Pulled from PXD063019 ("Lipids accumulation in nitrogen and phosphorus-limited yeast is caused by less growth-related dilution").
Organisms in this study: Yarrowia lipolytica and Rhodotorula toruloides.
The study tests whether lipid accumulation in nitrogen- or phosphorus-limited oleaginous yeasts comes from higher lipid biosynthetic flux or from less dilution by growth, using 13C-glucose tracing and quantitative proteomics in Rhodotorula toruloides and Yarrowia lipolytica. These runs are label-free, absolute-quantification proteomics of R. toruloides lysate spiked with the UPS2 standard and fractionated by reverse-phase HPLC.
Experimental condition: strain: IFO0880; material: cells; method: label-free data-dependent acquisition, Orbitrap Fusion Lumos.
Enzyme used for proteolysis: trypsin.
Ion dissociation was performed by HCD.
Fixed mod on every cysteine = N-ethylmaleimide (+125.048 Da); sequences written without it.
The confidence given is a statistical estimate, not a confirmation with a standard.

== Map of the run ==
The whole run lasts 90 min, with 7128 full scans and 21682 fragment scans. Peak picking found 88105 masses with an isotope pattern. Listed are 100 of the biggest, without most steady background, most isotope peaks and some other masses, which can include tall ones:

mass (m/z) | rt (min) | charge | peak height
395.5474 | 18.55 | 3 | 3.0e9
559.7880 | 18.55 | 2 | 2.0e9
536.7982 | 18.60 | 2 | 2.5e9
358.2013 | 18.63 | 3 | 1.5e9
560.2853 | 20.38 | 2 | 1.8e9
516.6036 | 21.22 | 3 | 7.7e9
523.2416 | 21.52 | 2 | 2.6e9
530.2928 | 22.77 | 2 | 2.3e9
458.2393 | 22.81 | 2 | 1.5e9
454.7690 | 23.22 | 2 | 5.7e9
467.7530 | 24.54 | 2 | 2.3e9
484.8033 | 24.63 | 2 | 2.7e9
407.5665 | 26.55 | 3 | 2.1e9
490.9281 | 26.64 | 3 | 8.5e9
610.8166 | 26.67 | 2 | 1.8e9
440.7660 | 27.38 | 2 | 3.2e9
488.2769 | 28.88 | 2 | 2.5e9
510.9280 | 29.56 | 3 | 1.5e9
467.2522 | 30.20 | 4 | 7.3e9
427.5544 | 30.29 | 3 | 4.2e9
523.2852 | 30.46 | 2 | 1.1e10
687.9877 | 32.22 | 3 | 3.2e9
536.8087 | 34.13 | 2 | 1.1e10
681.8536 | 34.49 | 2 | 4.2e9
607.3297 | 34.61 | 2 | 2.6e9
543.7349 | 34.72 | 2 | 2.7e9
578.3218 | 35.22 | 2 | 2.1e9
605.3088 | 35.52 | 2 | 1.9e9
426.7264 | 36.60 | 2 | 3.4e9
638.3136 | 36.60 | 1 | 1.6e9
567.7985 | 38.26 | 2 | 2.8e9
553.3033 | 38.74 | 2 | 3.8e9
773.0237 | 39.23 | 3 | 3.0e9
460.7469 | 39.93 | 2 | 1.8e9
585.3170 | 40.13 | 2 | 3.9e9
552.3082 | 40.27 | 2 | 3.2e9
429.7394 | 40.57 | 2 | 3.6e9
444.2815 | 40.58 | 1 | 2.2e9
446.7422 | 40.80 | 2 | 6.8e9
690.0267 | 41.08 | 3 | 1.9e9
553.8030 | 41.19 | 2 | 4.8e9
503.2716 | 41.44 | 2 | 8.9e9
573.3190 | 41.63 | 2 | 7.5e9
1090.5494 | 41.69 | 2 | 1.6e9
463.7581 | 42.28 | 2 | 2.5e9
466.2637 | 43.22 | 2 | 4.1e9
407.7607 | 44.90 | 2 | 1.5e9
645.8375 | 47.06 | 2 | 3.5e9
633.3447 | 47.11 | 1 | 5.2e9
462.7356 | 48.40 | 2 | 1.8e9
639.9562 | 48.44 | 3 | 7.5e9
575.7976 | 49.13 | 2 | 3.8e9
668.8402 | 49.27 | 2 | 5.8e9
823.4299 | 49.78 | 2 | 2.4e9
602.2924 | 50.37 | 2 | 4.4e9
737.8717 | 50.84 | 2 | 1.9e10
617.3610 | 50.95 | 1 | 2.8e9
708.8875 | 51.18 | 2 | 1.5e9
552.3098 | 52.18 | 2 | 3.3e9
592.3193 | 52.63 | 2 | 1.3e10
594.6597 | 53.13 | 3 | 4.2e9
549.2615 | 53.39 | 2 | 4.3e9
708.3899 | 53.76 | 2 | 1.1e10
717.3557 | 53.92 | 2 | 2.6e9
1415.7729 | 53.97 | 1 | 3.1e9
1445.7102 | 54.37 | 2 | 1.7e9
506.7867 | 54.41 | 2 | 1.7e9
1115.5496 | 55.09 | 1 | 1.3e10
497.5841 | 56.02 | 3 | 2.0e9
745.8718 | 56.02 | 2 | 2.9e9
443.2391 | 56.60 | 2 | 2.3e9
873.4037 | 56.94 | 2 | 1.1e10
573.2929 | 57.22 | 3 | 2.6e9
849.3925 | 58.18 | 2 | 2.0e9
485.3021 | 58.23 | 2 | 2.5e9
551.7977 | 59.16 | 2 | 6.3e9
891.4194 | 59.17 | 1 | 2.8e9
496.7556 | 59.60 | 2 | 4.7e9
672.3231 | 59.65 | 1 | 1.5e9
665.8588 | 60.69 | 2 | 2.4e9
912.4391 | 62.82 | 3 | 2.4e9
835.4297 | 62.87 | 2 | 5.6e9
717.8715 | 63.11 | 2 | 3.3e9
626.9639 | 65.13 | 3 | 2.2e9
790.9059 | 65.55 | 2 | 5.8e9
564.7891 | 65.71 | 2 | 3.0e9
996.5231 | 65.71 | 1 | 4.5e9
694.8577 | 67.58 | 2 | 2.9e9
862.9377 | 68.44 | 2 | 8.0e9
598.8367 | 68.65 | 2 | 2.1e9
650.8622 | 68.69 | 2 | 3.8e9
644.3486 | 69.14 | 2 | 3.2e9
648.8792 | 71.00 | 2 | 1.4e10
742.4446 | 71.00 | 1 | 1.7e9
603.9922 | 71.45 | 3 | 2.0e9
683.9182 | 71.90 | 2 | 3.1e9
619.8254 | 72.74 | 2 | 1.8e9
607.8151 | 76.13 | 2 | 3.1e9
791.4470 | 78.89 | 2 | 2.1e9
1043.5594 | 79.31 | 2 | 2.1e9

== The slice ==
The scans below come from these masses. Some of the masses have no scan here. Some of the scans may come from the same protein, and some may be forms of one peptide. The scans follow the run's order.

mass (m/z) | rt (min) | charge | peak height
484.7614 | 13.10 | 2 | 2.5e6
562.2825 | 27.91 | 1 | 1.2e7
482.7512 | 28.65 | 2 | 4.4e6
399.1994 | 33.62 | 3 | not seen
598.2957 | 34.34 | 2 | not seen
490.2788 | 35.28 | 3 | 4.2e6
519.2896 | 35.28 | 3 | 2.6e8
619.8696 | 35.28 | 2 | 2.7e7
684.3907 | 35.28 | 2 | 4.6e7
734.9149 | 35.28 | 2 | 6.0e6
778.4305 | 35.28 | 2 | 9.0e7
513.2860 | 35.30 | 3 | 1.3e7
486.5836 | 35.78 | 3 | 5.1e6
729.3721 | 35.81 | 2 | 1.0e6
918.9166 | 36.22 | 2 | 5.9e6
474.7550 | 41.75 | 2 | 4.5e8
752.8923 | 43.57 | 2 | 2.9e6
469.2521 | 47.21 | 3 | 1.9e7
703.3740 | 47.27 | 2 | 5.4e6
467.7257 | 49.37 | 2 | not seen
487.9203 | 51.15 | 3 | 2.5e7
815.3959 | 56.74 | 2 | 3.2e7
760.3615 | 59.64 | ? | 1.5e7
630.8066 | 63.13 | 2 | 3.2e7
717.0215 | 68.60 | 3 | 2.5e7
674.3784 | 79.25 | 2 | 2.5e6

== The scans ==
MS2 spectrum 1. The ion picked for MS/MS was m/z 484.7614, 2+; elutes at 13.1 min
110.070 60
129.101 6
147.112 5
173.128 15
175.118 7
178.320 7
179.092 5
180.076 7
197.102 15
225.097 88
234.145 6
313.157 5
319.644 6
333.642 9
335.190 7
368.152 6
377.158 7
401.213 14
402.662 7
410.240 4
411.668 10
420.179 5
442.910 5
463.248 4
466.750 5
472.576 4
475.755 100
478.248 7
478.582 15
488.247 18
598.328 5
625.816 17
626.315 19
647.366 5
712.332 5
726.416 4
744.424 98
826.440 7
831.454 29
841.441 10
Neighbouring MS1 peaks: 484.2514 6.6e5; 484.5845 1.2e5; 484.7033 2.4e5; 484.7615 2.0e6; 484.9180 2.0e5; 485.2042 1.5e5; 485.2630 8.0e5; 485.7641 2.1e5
Peptide: HSPALQTSK
Reliability: confident, 99%
Labelled peaks: Imm-H (110.070), y(1)-H2O+ (129.101), y(1)+ (147.112), a(2)+ (197.102), b(2)+ (225.097), y(2)+ (234.145), y(3)+ (335.190), PALQ internal (410.240), y(4)+ (463.248), prec-H2O++ (475.755), y(6)+ (647.366), y(7)-H2O+ (726.416), y(7)+ (744.424), y(8)+ (831.454)

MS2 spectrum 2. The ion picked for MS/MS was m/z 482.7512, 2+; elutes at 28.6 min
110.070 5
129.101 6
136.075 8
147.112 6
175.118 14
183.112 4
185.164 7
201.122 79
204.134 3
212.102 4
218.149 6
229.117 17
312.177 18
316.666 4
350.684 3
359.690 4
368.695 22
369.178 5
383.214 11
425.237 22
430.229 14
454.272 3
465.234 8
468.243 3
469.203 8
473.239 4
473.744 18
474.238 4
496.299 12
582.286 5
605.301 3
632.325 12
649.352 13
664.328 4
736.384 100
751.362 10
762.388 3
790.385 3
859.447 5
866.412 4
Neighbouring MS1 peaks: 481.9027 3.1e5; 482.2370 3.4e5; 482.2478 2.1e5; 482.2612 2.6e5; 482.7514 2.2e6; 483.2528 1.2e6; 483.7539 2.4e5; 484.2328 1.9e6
Peptide: DLSHLSHR
Reliability: likely, 75%
Labelled peaks: Imm-H (110.070), y(1)+ (175.118), a(2)+ (201.122), b(2)+ (229.117), y(2)+ (312.177), y(5)-NH3++ (316.666), y(6)-H2O++ (359.690), y(6)++ (368.695), y(7)++ (425.237), prec-H2O++ (473.744), prec-NH3++ (474.238), y(5)-NH3+ (632.325), y(5)+ (649.352), y(6)+ (736.384), a(7)+ (762.388), b(7)+ (790.385)

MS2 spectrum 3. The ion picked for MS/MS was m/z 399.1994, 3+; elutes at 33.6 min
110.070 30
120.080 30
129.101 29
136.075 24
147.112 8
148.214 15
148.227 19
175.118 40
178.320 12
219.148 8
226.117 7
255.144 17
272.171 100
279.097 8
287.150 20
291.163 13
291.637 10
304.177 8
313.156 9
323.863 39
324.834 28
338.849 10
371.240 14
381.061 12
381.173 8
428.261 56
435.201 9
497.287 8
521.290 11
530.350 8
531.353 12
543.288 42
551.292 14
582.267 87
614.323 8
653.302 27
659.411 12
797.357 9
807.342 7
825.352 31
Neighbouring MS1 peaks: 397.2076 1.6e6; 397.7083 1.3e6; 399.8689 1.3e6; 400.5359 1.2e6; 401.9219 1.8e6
Peptide: FRYDADGVPR
Reliability: confident, 99%
Labelled peaks: Imm-F (120.080), Imm-Y (136.075), y(1)+ (175.118), y(2)-NH3+ (255.144), y(2)+ (272.171), YD internal (279.097), b(2)-NH3+ (287.150), b(4)++ (291.637), b(2)+ (304.177), y(3)+ (371.240), y(4)+ (428.261), RYD internal (435.201), y(5)+ (543.288), b(4)+ (582.267), y(6)+ (614.323), b(5)+ (653.302), a(7)+ (797.357), b(7)-H2O+ (807.342), b(7)+ (825.352)

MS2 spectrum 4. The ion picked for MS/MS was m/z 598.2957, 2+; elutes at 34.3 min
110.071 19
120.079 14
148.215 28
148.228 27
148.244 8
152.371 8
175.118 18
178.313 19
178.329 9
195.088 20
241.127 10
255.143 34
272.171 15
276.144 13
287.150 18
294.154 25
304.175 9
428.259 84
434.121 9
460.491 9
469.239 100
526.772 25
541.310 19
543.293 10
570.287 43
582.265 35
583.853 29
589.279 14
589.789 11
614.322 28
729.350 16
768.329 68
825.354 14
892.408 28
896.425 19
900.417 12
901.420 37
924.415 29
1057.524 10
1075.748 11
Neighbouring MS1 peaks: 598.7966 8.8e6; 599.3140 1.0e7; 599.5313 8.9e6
The same neutral mass as scan 3, in a different charge state. Shared peaks include that scan's b(2)+, b(4)+, b(7)+, y(1)+, y(2)+, y(4)+, y(5)+ and y(6)+.
Peptide: FRYDADGVPR
Reliability: confident, 99%
Labelled peaks: Imm-F (120.079), y(1)+ (175.118), y(2)-NH3+ (255.143), y(2)+ (272.171), b(2)-NH3+ (287.150), b(2)+ (304.175), y(4)+ (428.259), y(5)+ (543.293), b(4)+ (582.265), y(6)+ (614.322), y(7)+ (729.350), b(6)+ (768.329), b(7)+ (825.354), y(8)+ (892.408), a(8)+ (896.425), b(8)+ (924.415)

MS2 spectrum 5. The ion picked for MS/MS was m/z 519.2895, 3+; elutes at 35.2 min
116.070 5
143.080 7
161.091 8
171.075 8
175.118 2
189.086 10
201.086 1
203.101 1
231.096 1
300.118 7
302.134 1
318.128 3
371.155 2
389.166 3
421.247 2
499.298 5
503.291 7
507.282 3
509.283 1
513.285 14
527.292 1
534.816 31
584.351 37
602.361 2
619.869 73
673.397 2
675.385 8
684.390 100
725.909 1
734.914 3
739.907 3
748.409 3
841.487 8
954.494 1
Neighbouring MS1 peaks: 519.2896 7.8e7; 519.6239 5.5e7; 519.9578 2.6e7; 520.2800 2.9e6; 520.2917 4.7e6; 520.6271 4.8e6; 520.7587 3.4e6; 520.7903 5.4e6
Peptide: STEAVARPAAVSQLR
Reliability: confident, 99%
Labelled peaks: AA internal (143.080), a(2)+ (161.091), b(2)-H2O+ (171.075), y(1)+ (175.118), b(2)+ (189.086), EA internal (201.086), TE-CO internal (203.101), TE internal (231.096), b(3)-H2O+ (300.118), TEA internal (302.134), b(3)+ (318.128), b(4)-H2O+ (371.155), b(4)+ (389.166), y(8)++ (421.247), y(9)++ (499.298), y(4)+ (503.291), prec-H2O+++ (513.285), b(11)++ (527.292), y(10)++ (534.816), y(11)++ (584.351), y(5)+ (602.361), y(12)++ (619.869), y(6)+ (673.397), y(13)-H2O++ (675.385), y(13)++ (684.390), y(14)-H2O++ (725.909), y(14)++ (734.914), y(8)+ (841.487), b(10)+ (954.494)

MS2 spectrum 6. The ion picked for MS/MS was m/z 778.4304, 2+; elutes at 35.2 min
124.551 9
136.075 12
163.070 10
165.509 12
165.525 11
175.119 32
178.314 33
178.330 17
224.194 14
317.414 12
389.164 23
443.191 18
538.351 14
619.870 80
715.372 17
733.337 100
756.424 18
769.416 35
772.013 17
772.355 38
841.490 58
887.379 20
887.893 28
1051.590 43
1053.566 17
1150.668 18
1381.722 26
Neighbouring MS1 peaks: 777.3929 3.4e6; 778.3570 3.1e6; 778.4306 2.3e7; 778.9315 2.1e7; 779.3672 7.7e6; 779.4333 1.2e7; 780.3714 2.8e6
The same neutral mass as scan 5, at another charge and at about the same time. The peaks in common include scan 5's b(4)+, y(1)+, y(8)+ and y(12)++.
Peptide: STEAVARPAAVSQLR
Reliability: probable, 90%
Labelled peaks: y(1)+ (175.119), b(4)+ (389.164), y(12)++ (619.870), b(7)+ (715.372), prec-H2O++ (769.416), y(8)+ (841.490), y(10)-NH3+ (1051.590), b(11)+ (1053.566), y(11)-NH3+ (1150.668)

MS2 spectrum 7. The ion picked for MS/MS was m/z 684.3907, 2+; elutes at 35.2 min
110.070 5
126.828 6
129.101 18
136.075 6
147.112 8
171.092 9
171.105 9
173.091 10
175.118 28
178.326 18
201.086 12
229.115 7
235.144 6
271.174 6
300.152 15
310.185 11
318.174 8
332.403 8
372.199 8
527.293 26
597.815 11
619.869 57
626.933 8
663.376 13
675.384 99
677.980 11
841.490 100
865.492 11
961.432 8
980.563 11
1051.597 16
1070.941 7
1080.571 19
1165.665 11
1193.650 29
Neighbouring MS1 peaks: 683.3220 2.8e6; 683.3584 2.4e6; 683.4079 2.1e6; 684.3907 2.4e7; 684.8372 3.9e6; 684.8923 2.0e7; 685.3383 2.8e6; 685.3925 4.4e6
Relative to scan 6, the neutral mass is about 188.08 Da lighter. The two peak together, so the shorter may have broken off the longer in the ion source. Recurring here: that scan's y(1)+, y(8)+ and y(12)++. Shifted by that mass: scan 6's b(4)+ to 201.086 (b(2)+ here), b(7)+ to 527.293 (b(5)+ here), b(11)+ to 865.492 (b(9)+ here).
Peptide: EAVARPAAVSQLR
Reliability: confident, 99%
Labelled peaks: a(2)+ (173.091), y(1)+ (175.118), b(2)+ (201.086), y(2)-NH3+ (271.174), b(3)+ (300.152), b(5)+ (527.293), y(12)++ (619.869), prec-H2O++ (675.384), y(8)+ (841.490), b(9)+ (865.492), y(9)-NH3+ (980.563), y(10)-NH3+ (1051.597), b(11)+ (1080.571), a(12)+ (1165.665), b(12)+ (1193.650)

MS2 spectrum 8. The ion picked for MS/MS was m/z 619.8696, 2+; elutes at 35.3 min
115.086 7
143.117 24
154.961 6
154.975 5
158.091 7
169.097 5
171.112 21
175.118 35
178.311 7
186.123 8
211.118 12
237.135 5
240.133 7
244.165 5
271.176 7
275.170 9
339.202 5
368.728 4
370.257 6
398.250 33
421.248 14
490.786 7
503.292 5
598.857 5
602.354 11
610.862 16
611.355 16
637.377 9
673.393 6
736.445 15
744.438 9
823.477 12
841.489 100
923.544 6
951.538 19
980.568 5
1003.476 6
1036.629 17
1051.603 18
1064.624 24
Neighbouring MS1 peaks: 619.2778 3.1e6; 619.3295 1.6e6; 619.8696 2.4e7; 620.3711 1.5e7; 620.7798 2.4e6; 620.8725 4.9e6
Relative to scan 7, this peptide measures about 129.04 Da lighter. The two peak together, so the shorter may have broken off the longer in the ion source. Recurring here: scan 7's y(1)+ and y(8)+. Moved by the same mass: scan 7's b(3)+ to 171.112 (b(2)+ here), b(5)+ to 398.250 (b(4)+ here), b(9)+ to 736.445 (b(8)+ here), b(11)+ to 951.538 (b(10)+ here), b(12)+ to 1064.624 (b(11)+ here).
Peptide: AVARPAAVSQLR
Reliability: confident, 99%
Labelled peaks: a(2)+ (143.117), y(1)-NH3+ (158.091), PA internal (169.097), b(2)+ (171.112), y(1)+ (175.118), PAA internal (240.133), y(2)-NH3+ (271.176), PAAV internal (339.202), b(8)++ (368.728), a(4)+ (370.257), b(4)+ (398.250), y(8)++ (421.248), y(9)-NH3++ (490.786), y(4)+ (503.292), y(5)+ (602.354), prec-H2O++ (610.862), prec-NH3++ (611.355), b(7)+ (637.377), y(6)+ (673.393), b(8)+ (736.445), y(7)+ (744.438), b(9)+ (823.477), y(8)+ (841.489), a(10)+ (923.544), b(10)+ (951.538), y(9)-NH3+ (980.568), a(11)+ (1036.629), y(10)-NH3+ (1051.603), b(11)+ (1064.624)

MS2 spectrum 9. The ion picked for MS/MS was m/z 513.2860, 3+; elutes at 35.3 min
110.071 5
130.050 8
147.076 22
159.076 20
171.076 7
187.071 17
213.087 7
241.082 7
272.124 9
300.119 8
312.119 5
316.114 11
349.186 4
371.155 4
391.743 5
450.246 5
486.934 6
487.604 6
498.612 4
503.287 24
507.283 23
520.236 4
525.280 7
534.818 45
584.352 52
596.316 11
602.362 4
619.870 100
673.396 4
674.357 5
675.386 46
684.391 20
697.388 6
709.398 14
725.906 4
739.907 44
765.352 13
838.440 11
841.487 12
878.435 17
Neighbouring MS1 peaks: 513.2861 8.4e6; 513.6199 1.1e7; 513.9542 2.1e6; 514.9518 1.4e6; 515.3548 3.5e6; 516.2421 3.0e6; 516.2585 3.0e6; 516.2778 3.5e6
Compared with scan 6, this peptide measures about 18.01 Da lighter. Recurring here: that scan's y(8)+ and y(12)++. Shifted by that mass: that scan's b(4)+ to 371.155.
Peptide: ST[-18.0106]EAVARPAAVSQLR
Reliability: likely, 65%
Close rivals: STE[-18.0106]AVARPAAVSQLR [unlikely, 15%]; S[-18.0106]TEAVARPAAVSQLR [unlikely, 10%]
Labelled peaks, taking the likeliest candidate: b(2)+ (171.076), T[-18.0106]E internal (213.087), a(3)+ (272.124), b(3)+ (300.119), b(7)++ (349.186), b(4)+ (371.155), prec-H2O+++ (507.283), y(10)++ (534.818), y(11)++ (584.352), y(5)+ (602.362), y(12)++ (619.870), y(6)+ (673.396), y(13)-H2O++ (675.386), y(13)++ (684.391), y(14)++ (725.906), y(8)+ (841.487)

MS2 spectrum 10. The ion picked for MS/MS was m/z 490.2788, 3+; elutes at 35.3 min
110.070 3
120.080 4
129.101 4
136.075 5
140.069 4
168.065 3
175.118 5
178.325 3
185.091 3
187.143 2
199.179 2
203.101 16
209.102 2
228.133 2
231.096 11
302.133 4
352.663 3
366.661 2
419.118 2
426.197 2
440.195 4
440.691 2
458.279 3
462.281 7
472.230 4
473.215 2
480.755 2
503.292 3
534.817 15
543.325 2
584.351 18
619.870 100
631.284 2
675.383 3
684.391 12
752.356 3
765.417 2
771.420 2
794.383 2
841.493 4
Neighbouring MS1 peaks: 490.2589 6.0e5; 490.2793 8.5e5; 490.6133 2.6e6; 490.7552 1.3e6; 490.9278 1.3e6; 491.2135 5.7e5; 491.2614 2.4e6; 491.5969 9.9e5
Against scan 6, this peptide measures about 87.03 Da lighter. The two peak together, so the shorter may have broken off the longer in the ion source. Recurring here: that scan's y(1)+, y(8)+ and y(12)++. Moved by the same mass: that scan's b(4)+ to 302.133 (b(3)+ here).
Peptide: TEAVARPAAVSQLR
Reliability: confident, 99%
Labelled peaks: y(1)+ (175.118), a(2)+ (203.101), b(2)+ (231.096), b(3)+ (302.133), y(4)+ (503.292), y(10)++ (534.817), y(11)++ (584.351), y(12)++ (619.870), y(13)-H2O++ (675.383), y(13)++ (684.391), y(8)+ (841.493)

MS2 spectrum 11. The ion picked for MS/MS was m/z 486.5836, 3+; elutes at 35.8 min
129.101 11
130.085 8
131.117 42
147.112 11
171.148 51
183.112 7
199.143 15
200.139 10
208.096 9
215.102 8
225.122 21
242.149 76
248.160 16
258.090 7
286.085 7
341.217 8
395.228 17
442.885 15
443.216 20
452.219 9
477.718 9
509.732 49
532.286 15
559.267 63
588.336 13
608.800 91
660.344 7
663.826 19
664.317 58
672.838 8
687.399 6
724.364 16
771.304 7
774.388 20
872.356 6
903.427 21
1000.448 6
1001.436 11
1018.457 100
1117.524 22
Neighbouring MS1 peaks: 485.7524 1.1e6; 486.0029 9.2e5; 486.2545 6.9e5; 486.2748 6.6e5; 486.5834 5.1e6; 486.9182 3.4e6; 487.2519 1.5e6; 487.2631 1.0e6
Peptide: LQVVDENQHFTK
Reliability: confident, 99%
Labelled peaks: y(1)-H2O+ (129.101), y(1)-NH3+ (130.085), y(1)+ (147.112), VV-CO internal (171.148), VV internal (199.143), VD internal (215.102), b(2)-NH3+ (225.122), b(2)+ (242.149), y(2)+ (248.160), b(3)+ (341.217), y(3)+ (395.228), y(7)-H2O++ (443.216), y(7)++ (452.219), y(8)++ (509.732), y(4)+ (532.286), y(9)++ (559.267), y(10)++ (608.800), y(5)+ (660.344), y(11)-H2O++ (663.826), y(11)-NH3++ (664.317), y(6)+ (774.388), y(7)+ (903.427), y(8)-H2O+ (1000.448), y(8)-NH3+ (1001.436), y(8)+ (1018.457), y(9)+ (1117.524)

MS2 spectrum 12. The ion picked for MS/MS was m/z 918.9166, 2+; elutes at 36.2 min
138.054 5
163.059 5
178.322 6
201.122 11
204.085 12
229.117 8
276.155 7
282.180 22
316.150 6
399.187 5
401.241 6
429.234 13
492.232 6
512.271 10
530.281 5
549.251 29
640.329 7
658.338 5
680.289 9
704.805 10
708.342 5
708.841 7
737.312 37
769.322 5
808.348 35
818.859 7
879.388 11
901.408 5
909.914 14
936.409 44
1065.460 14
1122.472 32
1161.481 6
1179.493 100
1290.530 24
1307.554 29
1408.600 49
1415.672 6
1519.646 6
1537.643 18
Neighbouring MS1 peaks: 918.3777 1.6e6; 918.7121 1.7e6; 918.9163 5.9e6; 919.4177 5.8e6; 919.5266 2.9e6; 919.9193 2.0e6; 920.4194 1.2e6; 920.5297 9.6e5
Peptide: LSVETQGGEGAAGMGSEEK
Reliability: confident, 99%
Labelled peaks: b(2)+ (201.122), VE internal (229.117), y(2)+ (276.155), b(3)-H2O+ (282.180), SVE internal (316.150), a(4)+ (401.241), b(4)+ (429.234), y(4)+ (492.232), b(5)-H2O+ (512.271), b(5)+ (530.281), y(5)+ (549.251), b(6)-H2O+ (640.329), b(6)+ (658.338), y(6)+ (680.289), y(15)++ (704.805), y(7)+ (737.312), y(16)++ (769.322), y(8)+ (808.348), y(17)++ (818.859), y(9)+ (879.388), prec-H2O++ (909.914), y(10)+ (936.409), y(11)+ (1065.460), y(12)+ (1122.472), y(13)-H2O+ (1161.481), y(13)+ (1179.493), y(14)-NH3+ (1290.530), y(14)+ (1307.554), y(15)+ (1408.600), y(16)+ (1537.643)

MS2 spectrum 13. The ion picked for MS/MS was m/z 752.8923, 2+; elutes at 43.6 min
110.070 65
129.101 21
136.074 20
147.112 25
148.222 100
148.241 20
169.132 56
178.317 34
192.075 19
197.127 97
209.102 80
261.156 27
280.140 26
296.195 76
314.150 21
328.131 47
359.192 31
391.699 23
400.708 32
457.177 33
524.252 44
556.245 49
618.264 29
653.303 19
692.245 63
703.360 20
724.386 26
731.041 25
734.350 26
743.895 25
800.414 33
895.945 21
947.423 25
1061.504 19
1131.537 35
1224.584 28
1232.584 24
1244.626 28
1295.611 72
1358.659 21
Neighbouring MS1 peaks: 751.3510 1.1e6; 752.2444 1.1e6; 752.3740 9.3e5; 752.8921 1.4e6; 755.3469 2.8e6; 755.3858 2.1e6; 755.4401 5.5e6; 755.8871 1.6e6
Peptide: RQMSDTVELALNK
Reliability: probable, 85%
Labelled peaks: y(1)-H2O+ (129.101), y(1)+ (147.112), y(2)+ (261.156), b(5)+ (618.264), prec-H2O++ (743.895), b(8)+ (947.423), b(10)+ (1131.537), b(11)+ (1244.626), b(12)+ (1358.659)

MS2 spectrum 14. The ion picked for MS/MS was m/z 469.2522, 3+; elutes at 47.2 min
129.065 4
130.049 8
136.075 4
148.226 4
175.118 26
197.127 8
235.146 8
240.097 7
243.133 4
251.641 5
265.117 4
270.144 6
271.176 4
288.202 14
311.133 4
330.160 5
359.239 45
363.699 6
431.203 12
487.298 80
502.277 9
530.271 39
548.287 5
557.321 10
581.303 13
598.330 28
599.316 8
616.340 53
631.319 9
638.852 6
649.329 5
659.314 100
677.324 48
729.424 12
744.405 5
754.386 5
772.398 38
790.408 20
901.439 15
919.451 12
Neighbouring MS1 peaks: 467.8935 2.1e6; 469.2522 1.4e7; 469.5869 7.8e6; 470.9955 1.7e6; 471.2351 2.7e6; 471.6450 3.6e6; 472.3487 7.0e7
Peptide: EYRVEIEQAIR
Reliability: confident, 99%
Labelled peaks: Imm-Y (136.075), y(1)+ (175.118), EI internal (243.133), a(2)+ (265.117), y(2)-NH3+ (271.176), y(2)+ (288.202), b(5)-H2O++ (330.160), y(3)+ (359.239), b(3)-H2O+ (431.203), y(4)+ (487.298), b(4)-H2O+ (530.271), b(4)+ (548.287), y(9)++ (557.321), y(5)-H2O+ (598.330), y(5)-NH3+ (599.316), y(5)+ (616.340), y(10)++ (638.852), a(5)+ (649.329), b(5)-H2O+ (659.314), b(5)+ (677.324), y(6)+ (729.424), b(6)-H2O+ (772.398), b(6)+ (790.408), b(7)-H2O+ (901.439), b(7)+ (919.451)

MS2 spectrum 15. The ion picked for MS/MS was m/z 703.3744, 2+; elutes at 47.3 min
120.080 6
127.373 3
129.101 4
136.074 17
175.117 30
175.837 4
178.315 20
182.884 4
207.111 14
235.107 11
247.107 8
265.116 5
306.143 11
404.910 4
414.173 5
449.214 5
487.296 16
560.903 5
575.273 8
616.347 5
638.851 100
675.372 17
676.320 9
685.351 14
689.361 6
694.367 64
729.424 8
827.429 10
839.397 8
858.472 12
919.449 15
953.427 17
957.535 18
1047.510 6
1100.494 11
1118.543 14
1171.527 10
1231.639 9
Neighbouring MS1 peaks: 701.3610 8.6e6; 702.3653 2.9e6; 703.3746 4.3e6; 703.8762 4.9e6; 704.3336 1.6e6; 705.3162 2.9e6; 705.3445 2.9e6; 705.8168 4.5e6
Same neutral mass as scan 14, at another charge and at about the same time. Recurring here: scan 14's b(7)+, y(1)+, y(4)+, y(5)+, y(6)+ and y(10)++.
Peptide: EYRVEIEQAIR
Reliability: confident, 99%
Labelled peaks: Imm-Y (136.074), y(1)+ (175.117), a(2)+ (265.116), b(3)+ (449.214), y(4)+ (487.296), y(5)+ (616.347), y(10)++ (638.851), prec-H2O++ (694.367), y(6)+ (729.424), y(7)+ (858.472), b(7)+ (919.449), y(8)+ (957.535), b(8)+ (1047.510), b(9)+ (1118.543), b(10)+ (1231.639)

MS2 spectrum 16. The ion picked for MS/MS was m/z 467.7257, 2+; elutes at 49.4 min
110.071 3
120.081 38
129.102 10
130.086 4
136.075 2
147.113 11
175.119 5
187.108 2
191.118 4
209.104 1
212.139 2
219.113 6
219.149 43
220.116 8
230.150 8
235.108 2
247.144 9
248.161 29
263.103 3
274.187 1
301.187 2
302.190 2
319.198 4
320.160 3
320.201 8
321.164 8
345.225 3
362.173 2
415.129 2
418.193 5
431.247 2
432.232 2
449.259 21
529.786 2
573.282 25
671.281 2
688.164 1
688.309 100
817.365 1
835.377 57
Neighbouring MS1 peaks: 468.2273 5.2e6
Peptide: VFDCAVR
Reliability: confident, 99%
Labelled peaks: Imm-F (120.081), y(1)+ (175.119), a(2)+ (219.149), FD-CO internal (235.108), b(2)+ (247.144), FD internal (263.103), y(2)+ (274.187), y(3)+ (345.225), b(3)+ (362.173), DCA internal (415.129), y(6)++ (418.193), y(4)+ (573.282), y(5)-NH3+ (671.281), y(5)+ (688.309), y(6)-H2O+ (817.365), y(6)+ (835.377)

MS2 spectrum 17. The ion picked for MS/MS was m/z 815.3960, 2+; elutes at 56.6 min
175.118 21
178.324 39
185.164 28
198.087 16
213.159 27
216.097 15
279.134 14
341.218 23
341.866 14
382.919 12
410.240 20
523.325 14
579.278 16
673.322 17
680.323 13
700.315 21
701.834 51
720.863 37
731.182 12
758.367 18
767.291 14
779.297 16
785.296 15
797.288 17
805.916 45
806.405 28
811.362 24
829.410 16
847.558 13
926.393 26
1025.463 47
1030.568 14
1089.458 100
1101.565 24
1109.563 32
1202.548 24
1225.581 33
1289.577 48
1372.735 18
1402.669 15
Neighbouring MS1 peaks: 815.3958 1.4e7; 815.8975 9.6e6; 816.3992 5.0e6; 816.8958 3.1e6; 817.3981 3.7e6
Peptide: IVQSIYDMTGEM[+15.9949]VK
Reliability: confident, 99%
Labelled peaks: a(2)+ (185.164), QS-H2O internal (198.087), b(2)+ (213.159), QS internal (216.097), b(3)+ (341.218), b(4)-H2O+ (410.240), b(5)-H2O+ (523.325), y(5)+ (579.278), y(6)+ (680.323), y(12)-H2O++ (700.315), y(7)+ (811.362), y(8)+ (926.393), y(9)-CH4SO+ (1025.463), y(9)+ (1089.458), y(10)+ (1202.548), y(11)-CH4SO+ (1225.581), y(11)+ (1289.577)

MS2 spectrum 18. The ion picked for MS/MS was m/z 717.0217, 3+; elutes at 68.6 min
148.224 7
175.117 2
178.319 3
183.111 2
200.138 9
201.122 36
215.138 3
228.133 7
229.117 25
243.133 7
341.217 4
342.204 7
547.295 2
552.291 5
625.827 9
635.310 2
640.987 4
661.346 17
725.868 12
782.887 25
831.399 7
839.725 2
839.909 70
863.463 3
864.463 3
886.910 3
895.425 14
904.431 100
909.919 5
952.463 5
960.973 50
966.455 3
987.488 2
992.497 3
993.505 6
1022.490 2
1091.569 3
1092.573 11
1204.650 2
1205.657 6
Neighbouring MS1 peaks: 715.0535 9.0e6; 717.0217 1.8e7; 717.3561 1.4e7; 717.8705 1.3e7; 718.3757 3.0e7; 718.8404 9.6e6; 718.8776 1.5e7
Peptide: DLLENNEAFVAASVESERR
Reliability: confident, 99%
Labelled peaks: y(1)+ (175.117), a(2)+ (201.122), LE-CO internal (215.138), b(2)+ (229.117), LE internal (243.133), b(3)+ (342.204), y(4)+ (547.295), y(10)++ (552.291), y(11)++ (625.827), y(17)+++ (640.987), y(12)++ (661.346), y(13)++ (725.868), y(14)++ (782.887), y(15)-NH3++ (831.399), y(15)++ (839.909), y(16)-H2O++ (895.425), y(16)++ (904.431), y(17)-NH3++ (952.463), y(17)++ (960.973), y(9)-NH3+ (987.488)

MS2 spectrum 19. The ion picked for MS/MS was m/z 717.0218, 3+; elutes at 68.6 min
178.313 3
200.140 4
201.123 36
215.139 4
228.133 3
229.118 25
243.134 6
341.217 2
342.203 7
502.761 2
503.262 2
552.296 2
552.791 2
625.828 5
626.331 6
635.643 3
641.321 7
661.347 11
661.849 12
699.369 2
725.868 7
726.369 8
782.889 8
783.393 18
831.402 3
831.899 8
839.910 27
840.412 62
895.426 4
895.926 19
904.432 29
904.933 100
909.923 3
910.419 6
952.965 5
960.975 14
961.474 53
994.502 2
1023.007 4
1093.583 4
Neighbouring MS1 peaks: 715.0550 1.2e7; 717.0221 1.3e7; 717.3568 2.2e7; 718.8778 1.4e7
The same precursor as scan 18 and at about the same time. Recurring here: that scan's y(10)++, y(11)++, y(12)++, y(13)++, y(14)++, y(15)++, y(16)++ and y(17)++.
Peptide: DLLENNEAFVAASVESERR
Reliability: confident, 99%
Labelled peaks: a(2)+ (201.123), b(2)+ (229.118), b(3)+ (342.203), y(9)++ (502.761), y(9)++ M+1 (503.262), y(10)++ (552.296), y(11)++ (625.828), y(11)++ M+1 (626.331), y(12)++ (661.347), y(12)++ M+1 (661.849), y(13)++ (725.868), y(13)++ M+1 (726.369), y(14)++ (782.889), y(15)-NH3++ (831.402), y(15)++ (839.910), y(16)-H2O++ (895.426), y(16)-NH3++ (895.926), y(16)++ (904.432), y(17)++ (960.975)

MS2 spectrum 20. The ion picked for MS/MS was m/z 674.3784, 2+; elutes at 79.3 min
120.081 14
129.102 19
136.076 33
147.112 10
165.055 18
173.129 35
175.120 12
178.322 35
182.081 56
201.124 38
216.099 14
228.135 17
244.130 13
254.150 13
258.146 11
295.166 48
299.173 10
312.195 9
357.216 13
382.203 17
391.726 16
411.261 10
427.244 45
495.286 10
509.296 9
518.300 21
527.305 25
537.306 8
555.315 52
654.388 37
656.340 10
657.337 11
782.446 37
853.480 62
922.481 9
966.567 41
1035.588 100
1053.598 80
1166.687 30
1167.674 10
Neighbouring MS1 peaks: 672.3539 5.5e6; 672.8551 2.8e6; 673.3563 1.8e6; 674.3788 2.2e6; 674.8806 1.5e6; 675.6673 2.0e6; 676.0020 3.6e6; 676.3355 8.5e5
Peptide: KDPTIVQALSLY
Reliability: confident, 99%
Labelled peaks: Imm-Y (136.076), LS-CO internal (173.129), y(1)+ (182.081), LS internal (201.124), VQ internal (228.135), b(2)+ (244.130), y(2)+ (295.166), VQA internal (299.173), PTI internal (312.195), y(3)+ (382.203), b(7)++ (391.726), PTIV internal (411.261), b(8)++ (427.244), y(4)+ (495.286), b(10)-H2O++ (518.300), b(10)++ (527.305), b(5)-H2O+ (537.306), b(5)+ (555.315), b(6)+ (654.388), b(7)+ (782.446), b(8)+ (853.480), b(9)+ (966.567), b(10)-H2O+ (1035.588), b(10)+ (1053.598), b(11)+ (1166.687)

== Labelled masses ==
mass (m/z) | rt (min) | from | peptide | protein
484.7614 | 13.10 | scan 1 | HSPALQTSK | BY PROTMAP: gi|472582732|gb|EMS20403.1| protein of heat shock protein Hsp70 family [Rhodosporidium toruloides NP11] gi|647401986|emb|CDR48293.1| RHTO0S17e00562g1_1 [Rhodosporidium toruloides] (A0A0K3CT81)
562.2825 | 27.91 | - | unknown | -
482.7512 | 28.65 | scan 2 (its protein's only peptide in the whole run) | DLSHLSHR (uncertain) | a variant or close relative of Kinetochore protein Sos7 coiled-coil domain-containing protein (A0A2T0ADI6), if the peptide is right (rests on one peptide)
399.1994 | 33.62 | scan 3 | FRYDADGVPR | SEY1
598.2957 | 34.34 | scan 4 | FRYDADGVPR | SEY1
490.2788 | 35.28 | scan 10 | TEAVARPAAVSQLR | BY PROTMAP: gi|472582732|gb|EMS20403.1| protein of heat shock protein Hsp70 family [Rhodosporidium toruloides NP11] gi|647401986|emb|CDR48293.1| RHTO0S17e00562g1_1 [Rhodosporidium toruloides] (A0A0K3CT81)
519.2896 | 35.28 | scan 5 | STEAVARPAAVSQLR | BY PROTMAP: gi|472582732|gb|EMS20403.1| protein of heat shock protein Hsp70 family [Rhodosporidium toruloides NP11] gi|647401986|emb|CDR48293.1| RHTO0S17e00562g1_1 [Rhodosporidium toruloides] (A0A0K3CT81)
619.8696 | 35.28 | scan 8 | AVARPAAVSQLR | BY PROTMAP: gi|472582732|gb|EMS20403.1| protein of heat shock protein Hsp70 family [Rhodosporidium toruloides NP11] gi|647401986|emb|CDR48293.1| RHTO0S17e00562g1_1 [Rhodosporidium toruloides] (A0A0K3CT81)
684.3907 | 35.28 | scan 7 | EAVARPAAVSQLR | BY PROTMAP: gi|472582732|gb|EMS20403.1| protein of heat shock protein Hsp70 family [Rhodosporidium toruloides NP11] gi|647401986|emb|CDR48293.1| RHTO0S17e00562g1_1 [Rhodosporidium toruloides] (A0A0K3CT81)
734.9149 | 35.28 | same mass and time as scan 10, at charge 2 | TEAVARPAAVSQLR | BY PROTMAP: gi|472582732|gb|EMS20403.1| protein of heat shock protein Hsp70 family [Rhodosporidium toruloides NP11] gi|647401986|emb|CDR48293.1| RHTO0S17e00562g1_1 [Rhodosporidium toruloides] (A0A0K3CT81)
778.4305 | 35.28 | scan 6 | STEAVARPAAVSQLR | BY PROTMAP: gi|472582732|gb|EMS20403.1| protein of heat shock protein Hsp70 family [Rhodosporidium toruloides NP11] gi|647401986|emb|CDR48293.1| RHTO0S17e00562g1_1 [Rhodosporidium toruloides] (A0A0K3CT81)
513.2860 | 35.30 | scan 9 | ST[-18.0106]EAVARPAAVSQLR (site uncertain) | BY PROTMAP: gi|472582732|gb|EMS20403.1| protein of heat shock protein Hsp70 family [Rhodosporidium toruloides NP11] gi|647401986|emb|CDR48293.1| RHTO0S17e00562g1_1 [Rhodosporidium toruloides] (A0A0K3CT81)
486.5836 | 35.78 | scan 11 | LQVVDENQHFTK | SEY1
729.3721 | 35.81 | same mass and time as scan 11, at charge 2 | LQVVDENQHFTK | SEY1
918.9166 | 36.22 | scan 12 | LSVETQGGEGAAGMGSEEK | BY PROTMAP: gi|472582732|gb|EMS20403.1| protein of heat shock protein Hsp70 family [Rhodosporidium toruloides NP11] gi|647401986|emb|CDR48293.1| RHTO0S17e00562g1_1 [Rhodosporidium toruloides] (A0A0K3CT81)
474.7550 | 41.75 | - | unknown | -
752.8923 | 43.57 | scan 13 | RQMSDTVELALNK | SEY1
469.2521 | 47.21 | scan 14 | EYRVEIEQAIR | SEY1
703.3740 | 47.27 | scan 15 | EYRVEIEQAIR | SEY1
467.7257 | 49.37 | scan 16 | VFDCAVR | BY PROTMAP: gi|472582732|gb|EMS20403.1| protein of heat shock protein Hsp70 family [Rhodosporidium toruloides NP11] gi|647401986|emb|CDR48293.1| RHTO0S17e00562g1_1 [Rhodosporidium toruloides] (A0A0K3CT81)
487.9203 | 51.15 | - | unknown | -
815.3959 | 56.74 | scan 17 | IVQSIYDMTGEM[+15.9949]VK | Calcium-binding protein NCS-1 (A0A511KPB7)
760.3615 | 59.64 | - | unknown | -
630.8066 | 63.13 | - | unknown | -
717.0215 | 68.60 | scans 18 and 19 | DLLENNEAFVAASVESERR | BY PROTMAP: gi|472582732|gb|EMS20403.1| protein of heat shock protein Hsp70 family [Rhodosporidium toruloides NP11] gi|647401986|emb|CDR48293.1| RHTO0S17e00562g1_1 [Rhodosporidium toruloides] (A0A0K3CT81)
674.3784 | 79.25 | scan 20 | KDPTIVQALSLY | Calcium-binding protein NCS-1 (A0A511KPB7)

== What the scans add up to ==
- Scans 1, 5, 6, 7, 8, 9, 10, 12, 16, 18 and 19: 8 peptides of BY PROTMAP: gi|472582732|gb|EMS20403.1| protein of heat shock protein Hsp70 family [Rhodosporidium toruloides NP11] gi|647401986|emb|CDR48293.1| RHTO0S17e00562g1_1 [Rhodosporidium toruloides] (FGENESH: predicted gene_13.127, A0A0K3CT81). These scans cover residues 132-140, 280-286, 640-658, 694-712 and 755-769 of its 891 residues.
- Scans 3, 4, 11, 13, 14 and 15: 4 peptides of FGENESH: predicted gene_16.117 protein (SEY1, A0A0K3CRV0). These scans cover residues 67-78, 451-461, 534-546 and 640-649 of its 867 residues.
- Scans 17 and 20: 2 peptides of Calcium-binding protein NCS-1 (Rt10032_c19g6230, A0A511KPB7). These scans cover residues 143-156 and 194-205 of its 209 residues.